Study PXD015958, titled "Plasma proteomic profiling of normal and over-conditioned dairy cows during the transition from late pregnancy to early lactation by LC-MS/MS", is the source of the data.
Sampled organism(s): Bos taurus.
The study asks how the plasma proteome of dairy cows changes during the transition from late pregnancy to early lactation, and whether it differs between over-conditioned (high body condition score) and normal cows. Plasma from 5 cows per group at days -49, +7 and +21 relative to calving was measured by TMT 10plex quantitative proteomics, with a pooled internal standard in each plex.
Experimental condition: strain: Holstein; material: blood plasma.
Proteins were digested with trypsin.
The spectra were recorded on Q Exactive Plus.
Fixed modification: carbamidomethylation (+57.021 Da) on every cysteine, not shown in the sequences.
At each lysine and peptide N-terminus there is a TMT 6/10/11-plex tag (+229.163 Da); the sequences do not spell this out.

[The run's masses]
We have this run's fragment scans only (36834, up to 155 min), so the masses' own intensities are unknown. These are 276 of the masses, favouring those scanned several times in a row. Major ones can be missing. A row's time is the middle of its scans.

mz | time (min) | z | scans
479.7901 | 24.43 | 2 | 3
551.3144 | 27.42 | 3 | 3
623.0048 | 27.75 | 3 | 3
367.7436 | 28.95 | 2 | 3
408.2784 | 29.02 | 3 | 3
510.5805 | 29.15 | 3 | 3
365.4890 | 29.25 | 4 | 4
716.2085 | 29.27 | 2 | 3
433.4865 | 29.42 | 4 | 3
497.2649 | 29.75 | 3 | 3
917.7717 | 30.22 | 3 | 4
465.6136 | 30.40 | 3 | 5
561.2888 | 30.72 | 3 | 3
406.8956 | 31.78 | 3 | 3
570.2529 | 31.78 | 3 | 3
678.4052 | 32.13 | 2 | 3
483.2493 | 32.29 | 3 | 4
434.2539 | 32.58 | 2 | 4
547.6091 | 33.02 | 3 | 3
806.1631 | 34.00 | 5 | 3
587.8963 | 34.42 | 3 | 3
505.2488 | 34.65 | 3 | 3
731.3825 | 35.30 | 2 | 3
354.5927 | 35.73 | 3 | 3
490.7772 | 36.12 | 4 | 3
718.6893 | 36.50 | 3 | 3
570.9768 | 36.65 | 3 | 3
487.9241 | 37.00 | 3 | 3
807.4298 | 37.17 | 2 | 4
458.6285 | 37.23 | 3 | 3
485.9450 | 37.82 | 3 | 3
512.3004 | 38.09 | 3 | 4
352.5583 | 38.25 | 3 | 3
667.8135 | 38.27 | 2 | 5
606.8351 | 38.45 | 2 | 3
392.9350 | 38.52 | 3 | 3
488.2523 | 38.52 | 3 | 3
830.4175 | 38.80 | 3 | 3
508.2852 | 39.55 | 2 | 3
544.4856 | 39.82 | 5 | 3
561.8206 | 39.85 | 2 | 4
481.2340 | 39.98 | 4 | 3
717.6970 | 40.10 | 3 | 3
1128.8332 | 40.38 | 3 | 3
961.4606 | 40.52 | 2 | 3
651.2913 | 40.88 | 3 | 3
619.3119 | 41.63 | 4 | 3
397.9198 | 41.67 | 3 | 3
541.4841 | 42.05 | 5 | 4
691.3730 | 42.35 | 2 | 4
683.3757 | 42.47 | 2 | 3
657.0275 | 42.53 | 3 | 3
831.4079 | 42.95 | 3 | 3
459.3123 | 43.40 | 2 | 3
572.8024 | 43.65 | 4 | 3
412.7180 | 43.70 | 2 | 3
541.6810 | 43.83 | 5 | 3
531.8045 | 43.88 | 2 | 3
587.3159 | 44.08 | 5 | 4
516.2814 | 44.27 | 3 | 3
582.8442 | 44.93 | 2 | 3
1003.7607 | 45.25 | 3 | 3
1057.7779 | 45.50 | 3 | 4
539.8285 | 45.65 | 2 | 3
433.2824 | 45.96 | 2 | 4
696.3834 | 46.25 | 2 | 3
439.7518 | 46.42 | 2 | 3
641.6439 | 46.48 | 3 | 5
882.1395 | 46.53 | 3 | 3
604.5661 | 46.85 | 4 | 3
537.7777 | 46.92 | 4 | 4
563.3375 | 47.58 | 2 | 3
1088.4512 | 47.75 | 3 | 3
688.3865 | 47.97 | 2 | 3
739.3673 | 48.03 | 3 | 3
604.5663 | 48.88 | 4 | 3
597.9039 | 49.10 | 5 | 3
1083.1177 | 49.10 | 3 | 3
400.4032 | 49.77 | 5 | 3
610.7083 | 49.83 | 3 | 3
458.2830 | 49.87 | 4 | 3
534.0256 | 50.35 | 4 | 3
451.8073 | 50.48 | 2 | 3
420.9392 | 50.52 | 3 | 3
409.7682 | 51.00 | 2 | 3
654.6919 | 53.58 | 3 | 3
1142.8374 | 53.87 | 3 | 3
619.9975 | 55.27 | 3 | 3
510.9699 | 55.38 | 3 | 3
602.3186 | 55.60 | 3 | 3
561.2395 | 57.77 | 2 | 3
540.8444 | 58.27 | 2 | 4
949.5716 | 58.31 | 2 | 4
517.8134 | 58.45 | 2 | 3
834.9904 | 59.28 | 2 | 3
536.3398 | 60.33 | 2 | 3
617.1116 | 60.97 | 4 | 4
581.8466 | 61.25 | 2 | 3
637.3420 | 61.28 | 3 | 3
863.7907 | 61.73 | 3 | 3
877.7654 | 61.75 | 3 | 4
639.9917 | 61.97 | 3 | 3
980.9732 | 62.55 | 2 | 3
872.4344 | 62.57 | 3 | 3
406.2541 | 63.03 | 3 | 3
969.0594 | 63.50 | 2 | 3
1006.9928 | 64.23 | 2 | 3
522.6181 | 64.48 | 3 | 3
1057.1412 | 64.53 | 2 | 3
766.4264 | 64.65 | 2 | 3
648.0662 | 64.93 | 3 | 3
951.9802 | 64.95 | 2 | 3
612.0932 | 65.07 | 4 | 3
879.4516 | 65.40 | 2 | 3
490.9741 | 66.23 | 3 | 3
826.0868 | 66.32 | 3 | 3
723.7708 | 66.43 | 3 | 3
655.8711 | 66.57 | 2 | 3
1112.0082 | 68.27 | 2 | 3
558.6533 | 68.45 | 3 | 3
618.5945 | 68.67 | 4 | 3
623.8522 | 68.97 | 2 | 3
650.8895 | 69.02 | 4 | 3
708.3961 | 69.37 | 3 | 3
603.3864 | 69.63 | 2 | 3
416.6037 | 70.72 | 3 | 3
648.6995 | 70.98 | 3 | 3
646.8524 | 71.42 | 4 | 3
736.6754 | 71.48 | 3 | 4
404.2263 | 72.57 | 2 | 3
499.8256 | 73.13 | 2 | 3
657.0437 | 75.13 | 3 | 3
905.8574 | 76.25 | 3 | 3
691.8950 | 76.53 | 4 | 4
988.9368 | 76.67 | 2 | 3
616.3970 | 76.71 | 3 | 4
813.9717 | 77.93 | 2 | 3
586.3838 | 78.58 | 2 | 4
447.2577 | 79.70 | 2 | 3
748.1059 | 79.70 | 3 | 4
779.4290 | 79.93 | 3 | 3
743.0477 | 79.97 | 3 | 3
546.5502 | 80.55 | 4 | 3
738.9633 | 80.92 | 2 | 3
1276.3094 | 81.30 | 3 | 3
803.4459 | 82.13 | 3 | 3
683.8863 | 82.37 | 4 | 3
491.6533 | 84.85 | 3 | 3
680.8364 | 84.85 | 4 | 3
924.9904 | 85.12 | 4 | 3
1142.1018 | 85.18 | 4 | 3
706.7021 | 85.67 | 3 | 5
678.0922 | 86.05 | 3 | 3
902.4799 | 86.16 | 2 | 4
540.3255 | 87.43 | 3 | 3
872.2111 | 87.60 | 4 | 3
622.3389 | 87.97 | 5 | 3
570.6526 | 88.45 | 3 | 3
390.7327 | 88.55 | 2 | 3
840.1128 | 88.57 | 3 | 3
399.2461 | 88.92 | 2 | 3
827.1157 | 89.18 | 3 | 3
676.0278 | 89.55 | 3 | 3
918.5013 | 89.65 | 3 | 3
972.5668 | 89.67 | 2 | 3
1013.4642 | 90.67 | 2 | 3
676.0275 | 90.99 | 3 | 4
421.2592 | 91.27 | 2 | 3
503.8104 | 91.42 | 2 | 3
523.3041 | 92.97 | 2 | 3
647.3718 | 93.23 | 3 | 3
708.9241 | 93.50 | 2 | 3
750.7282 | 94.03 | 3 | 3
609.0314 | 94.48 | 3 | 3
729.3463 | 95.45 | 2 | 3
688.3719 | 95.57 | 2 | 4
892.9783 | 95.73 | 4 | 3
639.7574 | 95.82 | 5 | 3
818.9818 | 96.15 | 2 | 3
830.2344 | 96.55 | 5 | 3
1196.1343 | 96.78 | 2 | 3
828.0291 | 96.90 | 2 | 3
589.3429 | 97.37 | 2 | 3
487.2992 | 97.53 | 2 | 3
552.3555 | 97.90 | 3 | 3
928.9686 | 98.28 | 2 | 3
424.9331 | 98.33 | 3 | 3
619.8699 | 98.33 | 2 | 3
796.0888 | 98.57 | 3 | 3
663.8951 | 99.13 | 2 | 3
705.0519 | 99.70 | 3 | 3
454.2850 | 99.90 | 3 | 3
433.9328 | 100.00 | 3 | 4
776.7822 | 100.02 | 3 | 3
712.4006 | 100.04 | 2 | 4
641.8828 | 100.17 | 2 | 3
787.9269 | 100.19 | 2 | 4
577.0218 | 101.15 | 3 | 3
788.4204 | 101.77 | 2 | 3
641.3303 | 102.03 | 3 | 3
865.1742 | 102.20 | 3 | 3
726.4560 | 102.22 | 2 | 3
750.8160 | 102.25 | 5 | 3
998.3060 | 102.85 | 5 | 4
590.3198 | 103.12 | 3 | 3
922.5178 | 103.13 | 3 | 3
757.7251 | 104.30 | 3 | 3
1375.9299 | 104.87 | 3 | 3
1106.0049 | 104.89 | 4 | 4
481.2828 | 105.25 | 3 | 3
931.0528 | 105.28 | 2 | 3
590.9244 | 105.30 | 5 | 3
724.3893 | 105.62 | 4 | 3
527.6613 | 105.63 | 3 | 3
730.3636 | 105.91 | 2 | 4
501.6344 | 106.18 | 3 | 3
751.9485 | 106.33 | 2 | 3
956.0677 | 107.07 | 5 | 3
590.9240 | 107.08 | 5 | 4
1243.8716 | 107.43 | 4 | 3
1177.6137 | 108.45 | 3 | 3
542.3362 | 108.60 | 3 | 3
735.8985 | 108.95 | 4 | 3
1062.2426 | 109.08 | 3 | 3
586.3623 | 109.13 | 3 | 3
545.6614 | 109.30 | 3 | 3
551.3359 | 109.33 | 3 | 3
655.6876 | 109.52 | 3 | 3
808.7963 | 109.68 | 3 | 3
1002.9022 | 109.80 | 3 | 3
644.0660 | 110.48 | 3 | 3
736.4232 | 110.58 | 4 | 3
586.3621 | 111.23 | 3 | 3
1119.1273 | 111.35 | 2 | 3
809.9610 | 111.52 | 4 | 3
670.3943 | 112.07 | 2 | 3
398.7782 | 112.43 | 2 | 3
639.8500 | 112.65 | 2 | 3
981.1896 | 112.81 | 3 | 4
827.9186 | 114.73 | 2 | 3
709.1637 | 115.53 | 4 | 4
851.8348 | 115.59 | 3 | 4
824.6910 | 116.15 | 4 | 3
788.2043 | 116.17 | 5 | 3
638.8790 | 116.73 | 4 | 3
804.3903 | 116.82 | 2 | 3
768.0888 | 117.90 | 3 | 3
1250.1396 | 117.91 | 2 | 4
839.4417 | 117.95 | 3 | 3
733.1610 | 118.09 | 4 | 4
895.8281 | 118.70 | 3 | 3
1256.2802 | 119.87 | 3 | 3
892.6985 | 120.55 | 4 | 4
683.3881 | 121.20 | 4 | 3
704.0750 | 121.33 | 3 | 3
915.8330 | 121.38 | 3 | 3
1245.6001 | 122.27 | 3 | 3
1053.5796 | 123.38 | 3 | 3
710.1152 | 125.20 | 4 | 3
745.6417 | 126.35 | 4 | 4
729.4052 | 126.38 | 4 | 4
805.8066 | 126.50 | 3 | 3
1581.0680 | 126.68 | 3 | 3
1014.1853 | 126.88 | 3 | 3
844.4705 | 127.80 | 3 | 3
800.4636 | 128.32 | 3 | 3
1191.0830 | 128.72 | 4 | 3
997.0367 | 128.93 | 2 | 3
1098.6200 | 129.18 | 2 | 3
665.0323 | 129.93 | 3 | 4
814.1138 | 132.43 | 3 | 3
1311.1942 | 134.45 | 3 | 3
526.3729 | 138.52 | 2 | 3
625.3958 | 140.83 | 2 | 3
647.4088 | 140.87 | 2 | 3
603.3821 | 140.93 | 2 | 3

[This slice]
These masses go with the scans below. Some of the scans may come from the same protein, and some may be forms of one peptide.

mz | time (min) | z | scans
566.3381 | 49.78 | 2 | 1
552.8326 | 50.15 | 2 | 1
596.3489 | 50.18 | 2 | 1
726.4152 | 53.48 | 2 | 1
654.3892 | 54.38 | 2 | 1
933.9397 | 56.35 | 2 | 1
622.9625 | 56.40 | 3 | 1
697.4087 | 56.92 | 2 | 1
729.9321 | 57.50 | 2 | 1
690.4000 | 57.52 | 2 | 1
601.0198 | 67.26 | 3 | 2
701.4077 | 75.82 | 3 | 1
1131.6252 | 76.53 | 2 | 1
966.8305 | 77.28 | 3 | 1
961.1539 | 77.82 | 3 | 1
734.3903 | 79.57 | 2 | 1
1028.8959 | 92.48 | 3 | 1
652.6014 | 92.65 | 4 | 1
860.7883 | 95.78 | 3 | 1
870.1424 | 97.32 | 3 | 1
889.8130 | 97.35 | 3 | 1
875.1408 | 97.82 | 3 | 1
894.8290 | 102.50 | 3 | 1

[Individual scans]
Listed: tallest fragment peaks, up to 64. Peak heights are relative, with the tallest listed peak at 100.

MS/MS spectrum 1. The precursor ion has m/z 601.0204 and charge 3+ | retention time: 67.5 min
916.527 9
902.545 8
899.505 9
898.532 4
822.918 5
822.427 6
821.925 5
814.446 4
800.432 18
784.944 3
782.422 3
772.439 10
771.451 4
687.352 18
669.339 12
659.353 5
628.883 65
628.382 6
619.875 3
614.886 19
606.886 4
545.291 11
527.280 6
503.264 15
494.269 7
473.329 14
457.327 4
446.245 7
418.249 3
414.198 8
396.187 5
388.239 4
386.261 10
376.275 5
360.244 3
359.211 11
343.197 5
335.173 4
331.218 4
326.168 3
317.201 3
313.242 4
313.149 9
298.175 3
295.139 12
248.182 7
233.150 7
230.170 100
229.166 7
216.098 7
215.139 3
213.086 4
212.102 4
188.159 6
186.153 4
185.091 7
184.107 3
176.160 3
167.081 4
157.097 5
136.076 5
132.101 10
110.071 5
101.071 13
Peak assignments: 132.101: y1, 233.150: y2, 545.291: y5, 902.545: y6, 359.211: b1, 446.245: b2, 503.264: b3, 687.352: b5, 800.432: b6, 899.505: b7, 628.883: b8^2, 784.944: b11^2, 215.139: y2-18, 343.197: y3-18, 527.280: y5-18, 669.339: b5-18, 782.422: b6-18, 619.875: b8-18^2, 331.218: a1, 418.249: a2, 659.353: a5, 772.439: a6, 295.139: int(PSQ-18), 298.175: int(PSL), 313.149: int(PSQ), 414.198: int(PSQT), 101.071: Imm-Q, 230.170: whole tag
Best hit: ESGPSLVKPSQTL
P(correct): 99%
Protein: Ig-like domain-containing protein (A5D7Q2)

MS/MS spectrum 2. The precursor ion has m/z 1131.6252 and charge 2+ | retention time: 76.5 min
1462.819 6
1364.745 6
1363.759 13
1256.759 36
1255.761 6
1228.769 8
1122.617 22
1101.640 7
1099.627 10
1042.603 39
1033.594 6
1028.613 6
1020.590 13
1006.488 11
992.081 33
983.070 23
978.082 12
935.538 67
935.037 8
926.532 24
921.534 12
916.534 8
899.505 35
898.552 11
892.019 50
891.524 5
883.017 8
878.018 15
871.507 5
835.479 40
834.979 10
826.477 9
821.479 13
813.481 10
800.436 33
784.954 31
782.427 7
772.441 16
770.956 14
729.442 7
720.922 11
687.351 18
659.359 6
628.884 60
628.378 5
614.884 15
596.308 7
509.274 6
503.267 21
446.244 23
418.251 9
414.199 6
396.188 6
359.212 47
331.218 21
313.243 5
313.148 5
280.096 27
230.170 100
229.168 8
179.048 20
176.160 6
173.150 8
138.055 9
Against scan 1, this peptide measures about 461.20 Da heavier. The peaks in common include scan 1's b1, b2, b3, b5, b6, b7, b8^2 and b11^2. Moved by the same mass: scan 1's y5 to 1006.488 (y9 here).
Peak assignments: 179.048: y1, 280.096: y2, 1006.488: y9, 1462.819: y11, 359.212: b1, 446.244: b2, 503.267: b3, 687.351: b5, 800.436: b6, 899.505: b7, 1256.759: b8, 628.884: b8^2, 720.922: b10^2, 784.954: b11^2, 835.479: b12^2, 892.019: b13^2, 935.538: b14^2, 992.081: b15^2, 1042.603: b16^2, 782.427: b6-18, 826.477: b12-18^2, 883.017: b13-18^2, 926.532: b14-18^2, 983.070: b15-18^2, 1033.594: b16-18^2, 331.218: a1, 418.251: a2, 659.359: a5, 772.441: a6, 871.507: a7, 1228.769: a8, 1122.617: parent-18^2, 313.148: int(PSQ), 414.199: int(PSQT), 230.170: whole tag
Best hit: ESGPSLVKPSQTLSLTC
P(correct): 99%
Protein: Ig-like domain-containing protein (A5D7Q2)

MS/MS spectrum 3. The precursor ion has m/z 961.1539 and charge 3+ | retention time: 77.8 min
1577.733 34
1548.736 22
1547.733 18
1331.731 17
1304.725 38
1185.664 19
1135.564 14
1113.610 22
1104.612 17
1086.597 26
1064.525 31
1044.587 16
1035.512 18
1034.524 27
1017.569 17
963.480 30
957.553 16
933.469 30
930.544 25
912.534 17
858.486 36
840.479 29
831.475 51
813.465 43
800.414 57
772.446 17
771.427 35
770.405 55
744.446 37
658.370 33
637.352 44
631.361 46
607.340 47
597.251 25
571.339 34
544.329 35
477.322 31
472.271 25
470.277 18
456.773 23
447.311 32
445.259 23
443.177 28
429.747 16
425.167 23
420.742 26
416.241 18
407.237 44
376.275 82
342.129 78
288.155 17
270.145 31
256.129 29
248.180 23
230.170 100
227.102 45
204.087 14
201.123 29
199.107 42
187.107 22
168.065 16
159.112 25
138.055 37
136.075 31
Peak assignments: 376.275: y1, 477.322: y2, 637.352: y3, 800.414: y4, 963.480: y5, 1064.525: y6, 1135.564: y7, 1577.733: y11, 445.259: b2, 544.329: b3, 631.361: b4, 744.446: b5, 831.475: b6, 930.544: b7, 1017.569: b8, 1104.612: b9, 1304.725: b11, 813.465: b6-18, 912.534: b7-18, 1086.597: b9-18, 1185.664: b10-18, 270.145: int(SLS-18), 288.155: int(SLS), 342.129: int(PED), 443.177: int(TPED), 136.075: Imm-Y, 230.170: whole tag
Best hit: SQVSLSVSSVTPEDTATYYCTK
P(correct): 99%
Protein: a variant or close relative of Ig-like domain-containing protein (A5D7Q2)

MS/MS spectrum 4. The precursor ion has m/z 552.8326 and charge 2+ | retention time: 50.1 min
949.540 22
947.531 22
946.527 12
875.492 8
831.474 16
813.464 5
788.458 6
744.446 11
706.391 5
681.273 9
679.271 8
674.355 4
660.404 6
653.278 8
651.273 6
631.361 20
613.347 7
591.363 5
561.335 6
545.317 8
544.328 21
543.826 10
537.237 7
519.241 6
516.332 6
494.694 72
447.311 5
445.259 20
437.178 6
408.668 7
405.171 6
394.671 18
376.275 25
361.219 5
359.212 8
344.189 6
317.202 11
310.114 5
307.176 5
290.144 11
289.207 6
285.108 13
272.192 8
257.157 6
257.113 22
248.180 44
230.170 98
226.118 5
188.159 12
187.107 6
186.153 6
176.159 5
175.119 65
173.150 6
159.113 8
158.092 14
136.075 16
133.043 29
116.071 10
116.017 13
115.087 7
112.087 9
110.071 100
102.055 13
Peak assignments: 175.119: y1, 361.219: y3, 561.335: y5, 660.404: y6, 788.458: y7, 317.202: b1, 445.259: b2, 544.328: b3, 631.361: b4, 744.446: b5, 831.474: b6, 158.092: y1-17, 344.189: y3-17, 613.347: b4-18, 813.464: b6-18, 289.207: a1, 516.332: a3, 543.826: parent-18^2, 112.087: Imm-R-17, 230.170: whole tag
Best hit: SQVSLSVR
P(correct): 99%
Protein: a variant or close relative of Ig-like domain-containing protein (A5D7Q2)

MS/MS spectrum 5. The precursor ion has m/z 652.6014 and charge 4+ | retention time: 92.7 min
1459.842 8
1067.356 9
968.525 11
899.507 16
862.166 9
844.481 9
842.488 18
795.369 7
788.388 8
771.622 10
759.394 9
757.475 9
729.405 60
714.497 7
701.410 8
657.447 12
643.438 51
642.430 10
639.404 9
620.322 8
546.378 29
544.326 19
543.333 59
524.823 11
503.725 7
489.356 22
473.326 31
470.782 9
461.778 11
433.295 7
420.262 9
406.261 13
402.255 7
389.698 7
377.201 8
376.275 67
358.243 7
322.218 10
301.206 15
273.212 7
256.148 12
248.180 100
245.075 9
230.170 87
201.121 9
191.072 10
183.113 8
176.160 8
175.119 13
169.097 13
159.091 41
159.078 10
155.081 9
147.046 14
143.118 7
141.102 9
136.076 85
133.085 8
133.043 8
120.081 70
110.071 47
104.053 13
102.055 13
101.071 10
Peak assignments: 376.275: y1, 489.356: y2, 546.378: y3, 643.438: y4, 322.218: y4^2, 757.475: y5, 301.206: b1, 543.333: b3, 729.405: b4, 842.488: b5, 899.507: b6, 968.525: b7-18, 273.212: a1, 701.410: a4, 102.055: Imm-E, 136.076: Imm-Y, 159.091: Imm-W, 230.170: whole tag
Best hit: ALEWLGSIDTGGNSGYNPGLK
P(correct): 99%
Protein: a variant or close relative of Ig-like domain-containing protein (A5D7Q2)

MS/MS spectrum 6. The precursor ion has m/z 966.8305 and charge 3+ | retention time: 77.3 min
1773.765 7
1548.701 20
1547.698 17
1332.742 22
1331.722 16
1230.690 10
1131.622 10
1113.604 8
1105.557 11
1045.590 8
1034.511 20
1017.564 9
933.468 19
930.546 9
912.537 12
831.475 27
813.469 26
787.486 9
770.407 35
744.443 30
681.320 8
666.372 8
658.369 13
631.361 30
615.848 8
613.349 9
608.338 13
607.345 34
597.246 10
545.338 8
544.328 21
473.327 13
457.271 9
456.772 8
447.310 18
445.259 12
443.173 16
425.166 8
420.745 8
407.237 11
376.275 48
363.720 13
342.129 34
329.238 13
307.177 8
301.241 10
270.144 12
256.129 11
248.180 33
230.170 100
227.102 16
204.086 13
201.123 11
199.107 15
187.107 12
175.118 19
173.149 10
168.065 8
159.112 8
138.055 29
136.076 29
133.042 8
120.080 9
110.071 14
Peak assignments: 376.275: y1, 447.310: y2, 607.345: y3, 770.407: y4, 933.468: y5, 1034.511: y6, 1105.557: y7, 445.259: b2, 544.328: b3, 631.361: b4, 744.443: b5, 831.475: b6, 613.349: b4-18, 813.469: b6-18, 133.042: Imm-C(cam), 136.076: Imm-Y, 230.170: whole tag
Best hit: SQVSLSLNSVTTEDTATYYCAK via the M+2 peak
P(correct): 90%

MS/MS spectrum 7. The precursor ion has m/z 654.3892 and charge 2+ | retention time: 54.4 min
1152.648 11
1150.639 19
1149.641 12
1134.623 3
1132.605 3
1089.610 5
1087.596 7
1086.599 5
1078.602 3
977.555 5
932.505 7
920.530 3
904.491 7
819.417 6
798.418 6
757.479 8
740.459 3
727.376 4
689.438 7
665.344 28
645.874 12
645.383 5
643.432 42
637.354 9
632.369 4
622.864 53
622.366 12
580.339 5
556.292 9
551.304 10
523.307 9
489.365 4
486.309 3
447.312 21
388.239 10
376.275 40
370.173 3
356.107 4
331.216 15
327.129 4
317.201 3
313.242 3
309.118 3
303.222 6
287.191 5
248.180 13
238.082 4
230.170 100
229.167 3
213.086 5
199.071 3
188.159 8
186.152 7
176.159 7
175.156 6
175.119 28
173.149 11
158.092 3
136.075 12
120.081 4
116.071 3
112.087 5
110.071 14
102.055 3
Peak assignments: 376.275: y1, 489.365: y2, 643.432: y4, 757.479: y5, 920.530: y6, 977.555: y7, 331.216: b1, 388.239: b2, 551.304: b3, 665.344: b4, 819.417: b6, 932.505: b7, 740.459: y5-17, 303.222: a1, 523.307: a3, 637.354: a4, 645.383: parent-18^2, 645.874: parent-17^2, 136.075: Imm-Y, 230.170: whole tag
Best hit: TGYNPGLK
P(correct): 99%
Protein: a variant or close relative of Ig-like domain-containing protein (A5D7Q2)

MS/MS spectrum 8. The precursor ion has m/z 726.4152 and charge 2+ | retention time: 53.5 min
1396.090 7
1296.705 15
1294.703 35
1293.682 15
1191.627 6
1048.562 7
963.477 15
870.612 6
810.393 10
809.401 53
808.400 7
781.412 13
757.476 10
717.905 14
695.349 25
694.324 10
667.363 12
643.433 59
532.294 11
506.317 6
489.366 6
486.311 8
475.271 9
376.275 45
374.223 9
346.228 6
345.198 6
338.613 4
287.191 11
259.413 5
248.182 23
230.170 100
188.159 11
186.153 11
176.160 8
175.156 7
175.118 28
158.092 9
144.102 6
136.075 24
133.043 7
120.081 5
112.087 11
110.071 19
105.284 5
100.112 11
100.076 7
Compared with scan 7, the neutral mass is about 144.05 Da heavier. Shared peaks include scan 7's y1, y2, y4 and y5. Moved by the same mass: that scan's b1 to 475.271 (b3 here), b2 to 532.294 (b4 here), b3 to 695.349 (b5 here), b4 to 809.401 (b6 here), b6 to 963.477 (b8 here).
Peak assignments: 376.275: y1, 489.366: y2, 643.433: y4, 757.476: y5, 287.191: b1, 374.223: b2, 475.271: b3, 532.294: b4, 695.349: b5, 809.401: b6, 963.477: b8, 346.228: a2, 667.363: a5, 717.905: parent-17^2, 136.075: Imm-Y, 230.170: whole tag
Best hit: GSTGYNPGLK
P(correct): 99%
Protein: a variant or close relative of Ig-like domain-containing protein (A5D7Q2)

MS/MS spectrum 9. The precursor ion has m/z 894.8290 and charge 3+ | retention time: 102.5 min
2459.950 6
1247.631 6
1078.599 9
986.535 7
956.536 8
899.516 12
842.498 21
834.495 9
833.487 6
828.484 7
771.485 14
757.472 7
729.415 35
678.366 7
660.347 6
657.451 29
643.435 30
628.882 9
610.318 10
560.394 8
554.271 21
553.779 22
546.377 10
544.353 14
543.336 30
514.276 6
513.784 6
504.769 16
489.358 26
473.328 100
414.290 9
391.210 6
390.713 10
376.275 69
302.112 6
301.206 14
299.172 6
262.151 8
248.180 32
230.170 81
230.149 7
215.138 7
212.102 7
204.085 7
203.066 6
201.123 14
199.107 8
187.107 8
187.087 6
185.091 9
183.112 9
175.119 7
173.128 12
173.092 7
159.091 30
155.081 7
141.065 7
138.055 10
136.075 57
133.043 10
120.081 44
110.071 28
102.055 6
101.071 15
Peak assignments: 376.275: y1, 489.358: y2, 560.394: y3, 657.451: y4, 771.485: y5, 301.206: b1, 414.290: b2, 543.336: b3, 102.055: Imm-E, 133.043: Imm-C(cam), 136.075: Imm-Y, 230.170: whole tag
Best hit: ALECLGGVSISGRTDYNPALK via the M+3 peak
P(correct): 90%
Protein: a variant or close relative of Ig-like domain-containing protein (A5D7Q2)

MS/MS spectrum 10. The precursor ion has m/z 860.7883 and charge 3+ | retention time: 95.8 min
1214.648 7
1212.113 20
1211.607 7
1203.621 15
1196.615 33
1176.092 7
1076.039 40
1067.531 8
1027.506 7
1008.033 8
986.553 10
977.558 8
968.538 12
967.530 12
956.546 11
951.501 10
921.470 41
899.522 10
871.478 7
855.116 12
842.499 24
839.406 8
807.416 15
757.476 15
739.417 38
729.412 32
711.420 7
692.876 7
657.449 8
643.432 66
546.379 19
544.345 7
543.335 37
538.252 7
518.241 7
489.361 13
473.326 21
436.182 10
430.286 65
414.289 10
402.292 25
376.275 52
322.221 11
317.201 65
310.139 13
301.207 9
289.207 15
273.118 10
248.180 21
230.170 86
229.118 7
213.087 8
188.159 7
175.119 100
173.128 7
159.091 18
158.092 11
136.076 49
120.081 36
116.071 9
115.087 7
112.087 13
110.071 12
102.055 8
Compared with scan 8, the neutral mass is about 1128.53 Da heavier. Shared peaks include scan 8's y1, y2, y4 and y5.
Peak assignments: 376.275: y1, 489.361: y2, 546.379: y3, 643.432: y4, 322.221: y4^2, 757.476: y5, 977.558: y7, 301.207: b1, 414.289: b2, 543.335: b3, 729.412: b4, 842.499: b5, 899.522: b6, 1214.648: b9, 855.116: parent-17^3, 436.182: int(TGYN), 102.055: Imm-E, 136.076: Imm-Y, 159.091: Imm-W, 230.170: whole tag
Best hit: ALEWLGDISSGGSTGYNPGLK
P(correct): 90%
Protein: a variant or close relative of Ig-like domain-containing protein (A5D7Q2)

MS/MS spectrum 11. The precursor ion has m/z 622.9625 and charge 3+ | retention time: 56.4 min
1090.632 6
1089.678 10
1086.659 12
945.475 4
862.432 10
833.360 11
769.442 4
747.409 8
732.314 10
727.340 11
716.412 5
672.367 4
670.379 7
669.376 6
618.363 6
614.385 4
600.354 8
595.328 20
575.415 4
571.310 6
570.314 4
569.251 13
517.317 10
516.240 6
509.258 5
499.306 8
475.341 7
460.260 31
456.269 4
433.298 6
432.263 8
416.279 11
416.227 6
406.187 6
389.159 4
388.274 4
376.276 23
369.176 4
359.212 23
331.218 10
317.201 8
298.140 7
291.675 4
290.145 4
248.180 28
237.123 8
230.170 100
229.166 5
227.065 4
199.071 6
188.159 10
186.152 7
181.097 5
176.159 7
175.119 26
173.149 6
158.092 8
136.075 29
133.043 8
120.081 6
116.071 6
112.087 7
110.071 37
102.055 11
Peak assignments: 175.119: y1, 406.187: y3, 569.251: y4, 732.314: y5, 833.360: y6, 317.201: b1, 517.317: b3, 618.363: b4, 747.409: b5, 862.432: b6, 158.092: y1-17, 389.159: y3-17, 499.306: b3-18, 600.354: b4-18, 945.475: b7-18, 388.274: a2, 102.055: Imm-E, 112.087: Imm-R-17, 133.043: Imm-C(cam), 136.075: Imm-Y, 230.170: whole tag
Best hit: SVTTEDTATYYCAR
P(correct): 99%
Protein: a variant or close relative of Ig-like domain-containing protein (A5D7Q2)

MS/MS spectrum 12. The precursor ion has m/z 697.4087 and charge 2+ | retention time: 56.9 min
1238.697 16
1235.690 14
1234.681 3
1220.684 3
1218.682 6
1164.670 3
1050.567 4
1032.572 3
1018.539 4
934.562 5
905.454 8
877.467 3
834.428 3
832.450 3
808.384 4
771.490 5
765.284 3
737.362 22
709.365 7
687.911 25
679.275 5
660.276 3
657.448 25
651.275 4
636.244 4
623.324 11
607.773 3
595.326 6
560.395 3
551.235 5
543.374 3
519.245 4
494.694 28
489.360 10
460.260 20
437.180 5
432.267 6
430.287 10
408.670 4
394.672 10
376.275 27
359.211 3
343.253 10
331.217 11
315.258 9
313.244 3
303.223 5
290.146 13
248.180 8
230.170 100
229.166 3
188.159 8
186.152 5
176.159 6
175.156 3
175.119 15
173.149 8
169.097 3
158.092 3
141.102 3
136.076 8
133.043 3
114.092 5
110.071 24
Peak assignments: nothing assigned
Best hit: unidentified

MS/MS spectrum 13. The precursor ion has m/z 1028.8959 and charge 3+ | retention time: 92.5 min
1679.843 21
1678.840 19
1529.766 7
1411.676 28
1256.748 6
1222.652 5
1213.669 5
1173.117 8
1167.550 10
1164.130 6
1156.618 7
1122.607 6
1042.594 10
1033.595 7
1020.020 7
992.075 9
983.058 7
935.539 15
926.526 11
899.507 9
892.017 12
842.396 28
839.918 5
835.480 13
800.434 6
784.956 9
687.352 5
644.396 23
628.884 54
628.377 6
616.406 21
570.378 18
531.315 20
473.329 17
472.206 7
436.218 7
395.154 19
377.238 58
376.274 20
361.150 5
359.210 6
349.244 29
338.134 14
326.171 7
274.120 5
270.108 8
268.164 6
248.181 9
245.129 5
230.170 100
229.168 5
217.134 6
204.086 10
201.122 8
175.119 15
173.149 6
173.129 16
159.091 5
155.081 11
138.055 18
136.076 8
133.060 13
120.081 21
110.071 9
Peak assignments: 175.119: y1, 359.210: b1, 687.352: b5, 800.434: b6, 899.507: b7, 1256.748: b8, 628.884: b8^2, 784.956: b11^2, 835.480: b12^2, 892.017: b13^2, 935.539: b14^2, 992.075: b15^2, 1042.594: b16^2, 1122.607: b17^2, 926.526: b14-18^2, 983.058: b15-18^2, 1033.595: b16-18^2, 1164.130: b18-18^2, 120.081: Imm-F, 230.170: whole tag
Best hit: ESGPSLVKPSQTLSLTCTASGFSLR via the M+3 peak
P(correct): 99%
Protein: a variant or close relative of Ig-like domain-containing protein (A5D7Q2)

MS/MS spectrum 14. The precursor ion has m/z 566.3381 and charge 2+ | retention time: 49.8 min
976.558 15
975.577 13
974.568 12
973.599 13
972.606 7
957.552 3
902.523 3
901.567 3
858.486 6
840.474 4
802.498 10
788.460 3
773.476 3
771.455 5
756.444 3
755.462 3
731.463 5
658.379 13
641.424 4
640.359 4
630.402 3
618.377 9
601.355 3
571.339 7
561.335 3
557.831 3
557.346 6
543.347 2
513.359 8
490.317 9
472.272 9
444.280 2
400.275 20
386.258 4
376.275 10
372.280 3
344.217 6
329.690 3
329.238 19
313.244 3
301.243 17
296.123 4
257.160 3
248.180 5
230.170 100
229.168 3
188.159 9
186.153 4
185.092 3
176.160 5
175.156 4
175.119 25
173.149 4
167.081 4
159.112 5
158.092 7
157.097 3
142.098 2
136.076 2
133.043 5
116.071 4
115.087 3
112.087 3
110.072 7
Peak assignments: 175.119: y1, 561.335: y5, 788.460: y7, 344.217: b1, 472.272: b2, 571.339: b3, 771.455: b5, 858.486: b6, 957.552: b7, 158.092: y1-17, 257.160: y2-17, 640.359: b4-18, 840.474: b6-18, 444.280: a2, 543.347: a3, 112.087: Imm-R-17, 230.170: whole tag
Best hit: NQVSLSVR
P(correct): 99%
Protein: a variant or close relative of Ig-like domain-containing protein (A5D7Q2)

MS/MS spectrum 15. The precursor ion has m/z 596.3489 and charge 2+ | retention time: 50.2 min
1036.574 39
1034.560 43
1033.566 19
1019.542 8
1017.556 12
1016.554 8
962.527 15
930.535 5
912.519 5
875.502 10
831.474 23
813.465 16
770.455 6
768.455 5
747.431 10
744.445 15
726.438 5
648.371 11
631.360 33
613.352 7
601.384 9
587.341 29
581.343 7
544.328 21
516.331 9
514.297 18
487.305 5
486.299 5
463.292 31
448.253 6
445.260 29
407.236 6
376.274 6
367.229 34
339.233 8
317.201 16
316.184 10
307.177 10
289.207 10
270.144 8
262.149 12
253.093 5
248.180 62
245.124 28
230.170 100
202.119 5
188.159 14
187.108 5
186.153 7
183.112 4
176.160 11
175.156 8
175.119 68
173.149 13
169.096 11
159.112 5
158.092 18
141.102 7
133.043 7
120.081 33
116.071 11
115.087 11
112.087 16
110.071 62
Compared with scan 4, this peptide measures about 87.03 Da heavier. Recurring here: that scan's b1, b2, b3, b4, b5 and b6. Shifted by that mass: that scan's y1 to 262.149 (y2 here), y3 to 448.253 (y4 here), y5 to 648.371 (y6 here), y6 to 747.431 (y7 here), y7 to 875.502 (y8 here).
Peak assignments: 262.149: y2, 448.253: y4, 648.371: y6, 747.431: y7, 875.502: y8, 317.201: b1, 445.260: b2, 544.328: b3, 631.360: b4, 744.445: b5, 831.474: b6, 930.535: b7, 245.124: y2-17, 613.352: b4-18, 726.438: b5-18, 813.465: b6-18, 912.519: b7-18, 289.207: a1, 516.331: a3, 587.341: parent-18^2, 112.087: Imm-R-17, 230.170: whole tag
Best hit: SQVSLSVRS
P(correct): 99%
Protein: a variant or close relative of Ig-like domain-containing protein (A5D7Q2)

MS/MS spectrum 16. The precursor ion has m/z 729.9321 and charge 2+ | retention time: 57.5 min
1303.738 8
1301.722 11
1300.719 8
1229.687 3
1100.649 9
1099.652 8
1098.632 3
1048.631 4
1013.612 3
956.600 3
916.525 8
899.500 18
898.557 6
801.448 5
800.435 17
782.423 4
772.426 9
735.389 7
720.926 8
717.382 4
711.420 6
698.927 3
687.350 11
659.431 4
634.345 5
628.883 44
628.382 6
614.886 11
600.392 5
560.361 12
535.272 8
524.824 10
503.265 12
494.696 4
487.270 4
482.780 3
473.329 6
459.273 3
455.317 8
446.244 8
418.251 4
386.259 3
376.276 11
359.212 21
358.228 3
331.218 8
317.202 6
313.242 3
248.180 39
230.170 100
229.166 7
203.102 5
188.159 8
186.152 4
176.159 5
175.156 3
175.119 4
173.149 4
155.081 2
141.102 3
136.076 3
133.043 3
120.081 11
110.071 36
Compared with scan 1, this peptide measures about 342.19 Da lighter. Shared peaks include that scan's b1, b2, b3, b5, b6, b7 and b8^2. Shifted by that mass: that scan's y5 to 203.102 (y2 here), y6 to 560.361 (y3 here).
Peak assignments: 203.102: y2, 560.361: y3, 659.431: y4, 956.600: y7, 1013.612: y8, 1100.649: y9, 359.212: b1, 446.244: b2, 503.265: b3, 687.350: b5, 800.435: b6, 899.500: b7, 628.883: b8^2, 782.423: b6-18, 331.218: a1, 418.251: a2, 720.926: parent-18^2, 230.170: whole tag
Best hit: ESGPSLVKPS
P(correct): 99%
Protein: Ig-like domain-containing protein (A5D7Q2)

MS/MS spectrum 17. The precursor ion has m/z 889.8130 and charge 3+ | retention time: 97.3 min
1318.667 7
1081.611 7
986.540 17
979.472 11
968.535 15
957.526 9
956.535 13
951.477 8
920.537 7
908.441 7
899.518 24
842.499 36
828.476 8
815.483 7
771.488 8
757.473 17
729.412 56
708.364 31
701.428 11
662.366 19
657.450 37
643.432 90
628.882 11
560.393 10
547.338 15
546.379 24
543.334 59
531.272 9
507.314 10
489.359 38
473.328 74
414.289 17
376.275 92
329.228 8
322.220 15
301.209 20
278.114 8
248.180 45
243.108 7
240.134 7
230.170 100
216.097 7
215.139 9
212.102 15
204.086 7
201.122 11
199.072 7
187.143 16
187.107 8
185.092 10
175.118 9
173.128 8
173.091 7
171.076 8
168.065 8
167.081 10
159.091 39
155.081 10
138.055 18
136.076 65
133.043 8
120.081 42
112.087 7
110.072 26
Peak assignments: 376.275: y1, 489.359: y2, 546.379: y3, 301.209: b1, 414.289: b2, 543.334: b3, 729.412: b4, 842.499: b5, 899.518: b6, 986.540: b7, 968.535: b7-18, 1081.611: b8-18, 216.097: int(TGG), 136.076: Imm-Y, 159.091: Imm-W, 230.170: whole tag
Best hit: ALEWLGSIDTGGNTAYNQGLK via the M+1 peak
P(correct): 95%
Protein: a variant or close relative of Ig-like domain-containing protein (A5D7Q2)

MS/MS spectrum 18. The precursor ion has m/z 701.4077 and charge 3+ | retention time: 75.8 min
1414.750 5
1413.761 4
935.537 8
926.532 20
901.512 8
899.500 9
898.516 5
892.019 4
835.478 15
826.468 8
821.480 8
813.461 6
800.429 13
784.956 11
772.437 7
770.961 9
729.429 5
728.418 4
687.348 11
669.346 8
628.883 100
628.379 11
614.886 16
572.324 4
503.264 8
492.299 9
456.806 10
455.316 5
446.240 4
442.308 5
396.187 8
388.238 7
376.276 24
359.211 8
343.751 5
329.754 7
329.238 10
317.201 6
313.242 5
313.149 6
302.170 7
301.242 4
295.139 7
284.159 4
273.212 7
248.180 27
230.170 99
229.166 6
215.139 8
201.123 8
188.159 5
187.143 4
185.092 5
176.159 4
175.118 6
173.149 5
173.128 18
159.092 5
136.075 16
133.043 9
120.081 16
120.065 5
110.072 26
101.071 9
Compared with scan 2, this peptide measures about 160.03 Da lighter. Recurring here: scan 2's b5, b6, b7, b8^2, b11^2, b12^2, b13^2 and b14^2. Moved by the same mass: scan 2's y2 to 120.065 (y1 here).
Peak assignments: 120.065: y1, 359.211: b1, 446.240: b2, 503.264: b3, 687.348: b5, 800.429: b6, 899.500: b7, 628.883: b8^2, 784.956: b11^2, 835.478: b12^2, 892.019: b13^2, 935.537: b14^2, 215.139: y2-18, 302.170: y3-18, 669.346: b5-18, 826.468: b12-18^2, 926.532: b14-18^2, 772.437: a6, 295.139: int(PSQ-18), 313.149: int(PSQ), 101.071: Imm-Q, 230.170: whole tag
Best hit: ESGPSLVKPSQTLSLT
P(correct): 99%
Protein: Ig-like domain-containing protein (A5D7Q2)

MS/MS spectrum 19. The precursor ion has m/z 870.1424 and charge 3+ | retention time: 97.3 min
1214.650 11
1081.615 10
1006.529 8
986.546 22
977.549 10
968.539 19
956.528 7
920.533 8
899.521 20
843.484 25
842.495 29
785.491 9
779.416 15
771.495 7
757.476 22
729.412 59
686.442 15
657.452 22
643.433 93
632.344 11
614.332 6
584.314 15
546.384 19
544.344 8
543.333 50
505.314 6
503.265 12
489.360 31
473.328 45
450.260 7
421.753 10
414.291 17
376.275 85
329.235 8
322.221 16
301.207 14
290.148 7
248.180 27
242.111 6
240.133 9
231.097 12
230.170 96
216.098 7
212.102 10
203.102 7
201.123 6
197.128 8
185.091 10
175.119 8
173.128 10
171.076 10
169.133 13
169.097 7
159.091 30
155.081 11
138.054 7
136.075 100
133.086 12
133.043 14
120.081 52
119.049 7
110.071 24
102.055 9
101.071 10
Against scan 7, the neutral mass is about 1300.64 Da heavier. The peaks in common include scan 7's y1, y2, y4, y5 and y6.
Peak assignments: 376.275: y1, 489.360: y2, 546.384: y3, 643.433: y4, 322.221: y4^2, 757.476: y5, 920.533: y6, 301.207: b1, 414.291: b2, 543.333: b3, 729.412: b4, 842.495: b5, 899.521: b6, 986.546: b7, 1214.650: b9, 968.539: b7-18, 1081.615: b8-18, 155.081: int(PG), 173.128: int(SI-28), 185.091: int(TT-18), 201.123: int(SI), 203.102: int(TT), 212.102: int(NP), 216.098: int(TGG), 102.055: Imm-E, 136.075: Imm-Y, 159.091: Imm-W, 230.170: whole tag
Best hit: ALEWLGSIDTGGTTGYNPGLK
P(correct): 99%
Protein: a variant or close relative of Ig-like domain-containing protein (A5D7Q2)

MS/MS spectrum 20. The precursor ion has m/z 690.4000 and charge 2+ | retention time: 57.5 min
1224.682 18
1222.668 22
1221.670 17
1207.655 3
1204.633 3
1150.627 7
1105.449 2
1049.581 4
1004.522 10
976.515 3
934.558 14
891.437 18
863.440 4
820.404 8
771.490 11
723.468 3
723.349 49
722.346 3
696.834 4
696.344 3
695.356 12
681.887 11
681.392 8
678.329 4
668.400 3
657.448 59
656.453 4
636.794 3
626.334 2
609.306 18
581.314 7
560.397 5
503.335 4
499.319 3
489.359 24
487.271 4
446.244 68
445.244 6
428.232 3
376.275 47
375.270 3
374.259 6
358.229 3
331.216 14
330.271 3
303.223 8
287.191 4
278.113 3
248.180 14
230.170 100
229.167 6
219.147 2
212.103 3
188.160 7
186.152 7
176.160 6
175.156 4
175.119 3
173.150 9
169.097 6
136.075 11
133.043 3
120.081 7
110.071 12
Peak assignments: 376.275: y1, 489.359: y2, 560.397: y3, 657.448: y4, 771.490: y5, 934.558: y6, 1049.581: y7, 331.216: b1, 446.244: b2, 609.306: b3, 723.349: b4, 820.404: b5, 891.437: b6, 1004.522: b7, 428.232: b2-18, 303.223: a1, 581.314: a3, 695.356: a4, 863.440: a6, 681.392: parent-18^2, 681.887: parent-17^2, 169.097: int(PA), 212.103: int(NP), 278.113: int(YN), 136.075: Imm-Y, 230.170: whole tag
Best hit: TDYNPALK
P(correct): 99%
Protein: a variant or close relative of Ig-like domain-containing protein (A5D7Q2)

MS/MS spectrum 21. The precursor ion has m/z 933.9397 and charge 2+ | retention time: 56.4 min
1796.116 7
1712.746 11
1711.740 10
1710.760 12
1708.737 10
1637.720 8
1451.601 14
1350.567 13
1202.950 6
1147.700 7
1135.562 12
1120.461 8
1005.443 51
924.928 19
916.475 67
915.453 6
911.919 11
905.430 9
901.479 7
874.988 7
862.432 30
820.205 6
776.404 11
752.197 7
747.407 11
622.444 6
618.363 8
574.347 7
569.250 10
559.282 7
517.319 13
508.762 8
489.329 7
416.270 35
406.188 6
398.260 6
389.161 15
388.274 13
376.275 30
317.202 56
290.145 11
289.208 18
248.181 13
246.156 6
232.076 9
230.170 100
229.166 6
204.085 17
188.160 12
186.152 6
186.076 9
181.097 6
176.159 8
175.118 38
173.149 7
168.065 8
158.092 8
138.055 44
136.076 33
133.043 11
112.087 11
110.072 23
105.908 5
The same neutral mass as scan 11, at another charge and at about the same time. The peaks in common include that scan's b1, b3, b4, b5, b6, y1, y3 and y4.
Peak assignments: 175.118: y1, 246.156: y2, 406.188: y3, 569.250: y4, 1005.443: y8, 1120.461: y9, 1350.567: y11, 1451.601: y12, 317.202: b1, 416.270: b2, 517.319: b3, 618.363: b4, 747.407: b5, 862.432: b6, 1135.562: b9, 158.092: y1-17, 389.161: y3-17, 398.260: b2-18, 289.208: a1, 388.274: a2, 489.329: a3, 924.928: parent-18^2, 232.076: int(CA), 112.087: Imm-R-17, 133.043: Imm-C(cam), 136.076: Imm-Y, 230.170: whole tag
Best hit: SVTTEDTATYYCAR
P(correct): 99%
Protein: a variant or close relative of Ig-like domain-containing protein (A5D7Q2)

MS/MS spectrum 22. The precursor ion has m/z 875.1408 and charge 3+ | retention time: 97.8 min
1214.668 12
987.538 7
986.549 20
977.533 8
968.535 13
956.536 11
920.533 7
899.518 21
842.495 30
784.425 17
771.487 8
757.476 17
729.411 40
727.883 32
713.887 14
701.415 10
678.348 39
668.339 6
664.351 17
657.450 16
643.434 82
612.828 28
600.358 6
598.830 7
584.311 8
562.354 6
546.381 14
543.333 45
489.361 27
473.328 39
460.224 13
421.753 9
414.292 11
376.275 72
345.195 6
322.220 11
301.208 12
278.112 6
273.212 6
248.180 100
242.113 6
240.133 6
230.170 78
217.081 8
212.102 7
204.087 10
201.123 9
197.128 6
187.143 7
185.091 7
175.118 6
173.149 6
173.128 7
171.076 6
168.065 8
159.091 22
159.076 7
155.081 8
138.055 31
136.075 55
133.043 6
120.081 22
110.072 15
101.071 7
Peak assignments: 376.275: y1, 489.361: y2, 657.450: y4, 771.487: y5, 301.208: b1, 414.292: b2, 543.333: b3, 729.411: b4, 842.495: b5, 899.518: b6, 956.536: b7, 273.212: a1, 701.415: a4, 120.081: Imm-F, 133.043: Imm-C(cam), 159.091: Imm-W, 230.170: whole tag
Best hit: ALEWLGGICSGGSTSFNPALK
P(correct): 99%
Protein: a variant or close relative of Ig-like domain-containing protein (A5D7Q2)

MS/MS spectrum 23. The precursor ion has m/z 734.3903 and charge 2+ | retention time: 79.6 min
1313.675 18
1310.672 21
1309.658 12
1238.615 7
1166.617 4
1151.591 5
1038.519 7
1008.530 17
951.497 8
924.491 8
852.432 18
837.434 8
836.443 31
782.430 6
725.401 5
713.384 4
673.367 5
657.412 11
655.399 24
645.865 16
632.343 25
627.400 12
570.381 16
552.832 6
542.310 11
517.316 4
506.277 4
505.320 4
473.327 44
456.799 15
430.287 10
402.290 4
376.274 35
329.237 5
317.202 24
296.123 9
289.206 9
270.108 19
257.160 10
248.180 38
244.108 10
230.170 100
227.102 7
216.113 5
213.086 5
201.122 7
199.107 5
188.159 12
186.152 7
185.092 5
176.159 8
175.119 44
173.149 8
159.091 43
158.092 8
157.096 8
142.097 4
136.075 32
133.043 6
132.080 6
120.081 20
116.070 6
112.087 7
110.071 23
Peak assignments: 175.119: y1, 673.367: y6, 836.443: y7, 1038.519: y9, 1151.591: y10, 317.202: b1, 430.287: b2, 517.316: b3, 632.343: b4, 852.432: b6, 951.497: b7, 1008.530: b8, 158.092: y1-17, 257.160: y2-17, 289.206: a1, 402.290: a2, 725.401: parent-18^2, 112.087: Imm-R-17, 136.075: Imm-Y, 159.091: Imm-W, 230.170: whole tag
Best hit: SLSDYGVGWVR
P(correct): 99%
Protein: a variant or close relative of Ig-like domain-containing protein (A5D7Q2)

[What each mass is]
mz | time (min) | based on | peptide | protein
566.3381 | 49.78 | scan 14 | NQVSLSVR | a variant or close relative of Ig-like domain-containing protein (A5D7Q2)
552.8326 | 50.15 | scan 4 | SQVSLSVR | a variant or close relative of Ig-like domain-containing protein (A5D7Q2)
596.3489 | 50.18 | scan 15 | SQVSLSVRS | a variant or close relative of Ig-like domain-containing protein (A5D7Q2)
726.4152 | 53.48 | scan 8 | GSTGYNPGLK | a variant or close relative of Ig-like domain-containing protein (A5D7Q2)
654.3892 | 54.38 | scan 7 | TGYNPGLK | a variant or close relative of Ig-like domain-containing protein (A5D7Q2)
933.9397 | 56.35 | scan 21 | SVTTEDTATYYCAR | a variant or close relative of Ig-like domain-containing protein (A5D7Q2)
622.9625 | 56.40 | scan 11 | SVTTEDTATYYCAR | a variant or close relative of Ig-like domain-containing protein (A5D7Q2)
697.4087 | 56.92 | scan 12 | no label | -
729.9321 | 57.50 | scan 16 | ESGPSLVKPS | Ig-like domain-containing protein (A5D7Q2)
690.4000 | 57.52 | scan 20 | TDYNPALK | a variant or close relative of Ig-like domain-containing protein (A5D7Q2)
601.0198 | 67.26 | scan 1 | ESGPSLVKPSQTL | Ig-like domain-containing protein (A5D7Q2)
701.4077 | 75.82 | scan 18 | ESGPSLVKPSQTLSLT | Ig-like domain-containing protein (A5D7Q2)
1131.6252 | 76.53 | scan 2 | ESGPSLVKPSQTLSLTC | Ig-like domain-containing protein (A5D7Q2)
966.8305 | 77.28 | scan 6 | SQVSLSLNSVTTEDTATYYCAK via the M+2 peak | -
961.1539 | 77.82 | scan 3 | SQVSLSVSSVTPEDTATYYCTK | a variant or close relative of Ig-like domain-containing protein (A5D7Q2)
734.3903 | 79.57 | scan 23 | SLSDYGVGWVR | a variant or close relative of Ig-like domain-containing protein (A5D7Q2)
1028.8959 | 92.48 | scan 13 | ESGPSLVKPSQTLSLTCTASGFSLR via the M+3 peak | a variant or close relative of Ig-like domain-containing protein (A5D7Q2)
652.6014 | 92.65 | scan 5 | ALEWLGSIDTGGNSGYNPGLK | a variant or close relative of Ig-like domain-containing protein (A5D7Q2)
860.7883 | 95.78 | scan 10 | ALEWLGDISSGGSTGYNPGLK | a variant or close relative of Ig-like domain-containing protein (A5D7Q2)
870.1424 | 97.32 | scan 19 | ALEWLGSIDTGGTTGYNPGLK | a variant or close relative of Ig-like domain-containing protein (A5D7Q2)
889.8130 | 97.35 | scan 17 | ALEWLGSIDTGGNTAYNQGLK via the M+1 peak | a variant or close relative of Ig-like domain-containing protein (A5D7Q2)
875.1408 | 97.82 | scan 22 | ALEWLGGICSGGSTSFNPALK | a variant or close relative of Ig-like domain-containing protein (A5D7Q2)
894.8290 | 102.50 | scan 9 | ALECLGGVSISGRTDYNPALK via the M+3 peak | a variant or close relative of Ig-like domain-containing protein (A5D7Q2)

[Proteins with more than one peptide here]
- Scans 1, 2, 3, 4, 5, 7, 8, 9, 10, 11, 13, 14, 15, 16, 17, 18, 19, 20, 21, 22 and 23: 20 peptides of Ig-like domain-containing protein (A5D7Q2) or of its close relatives.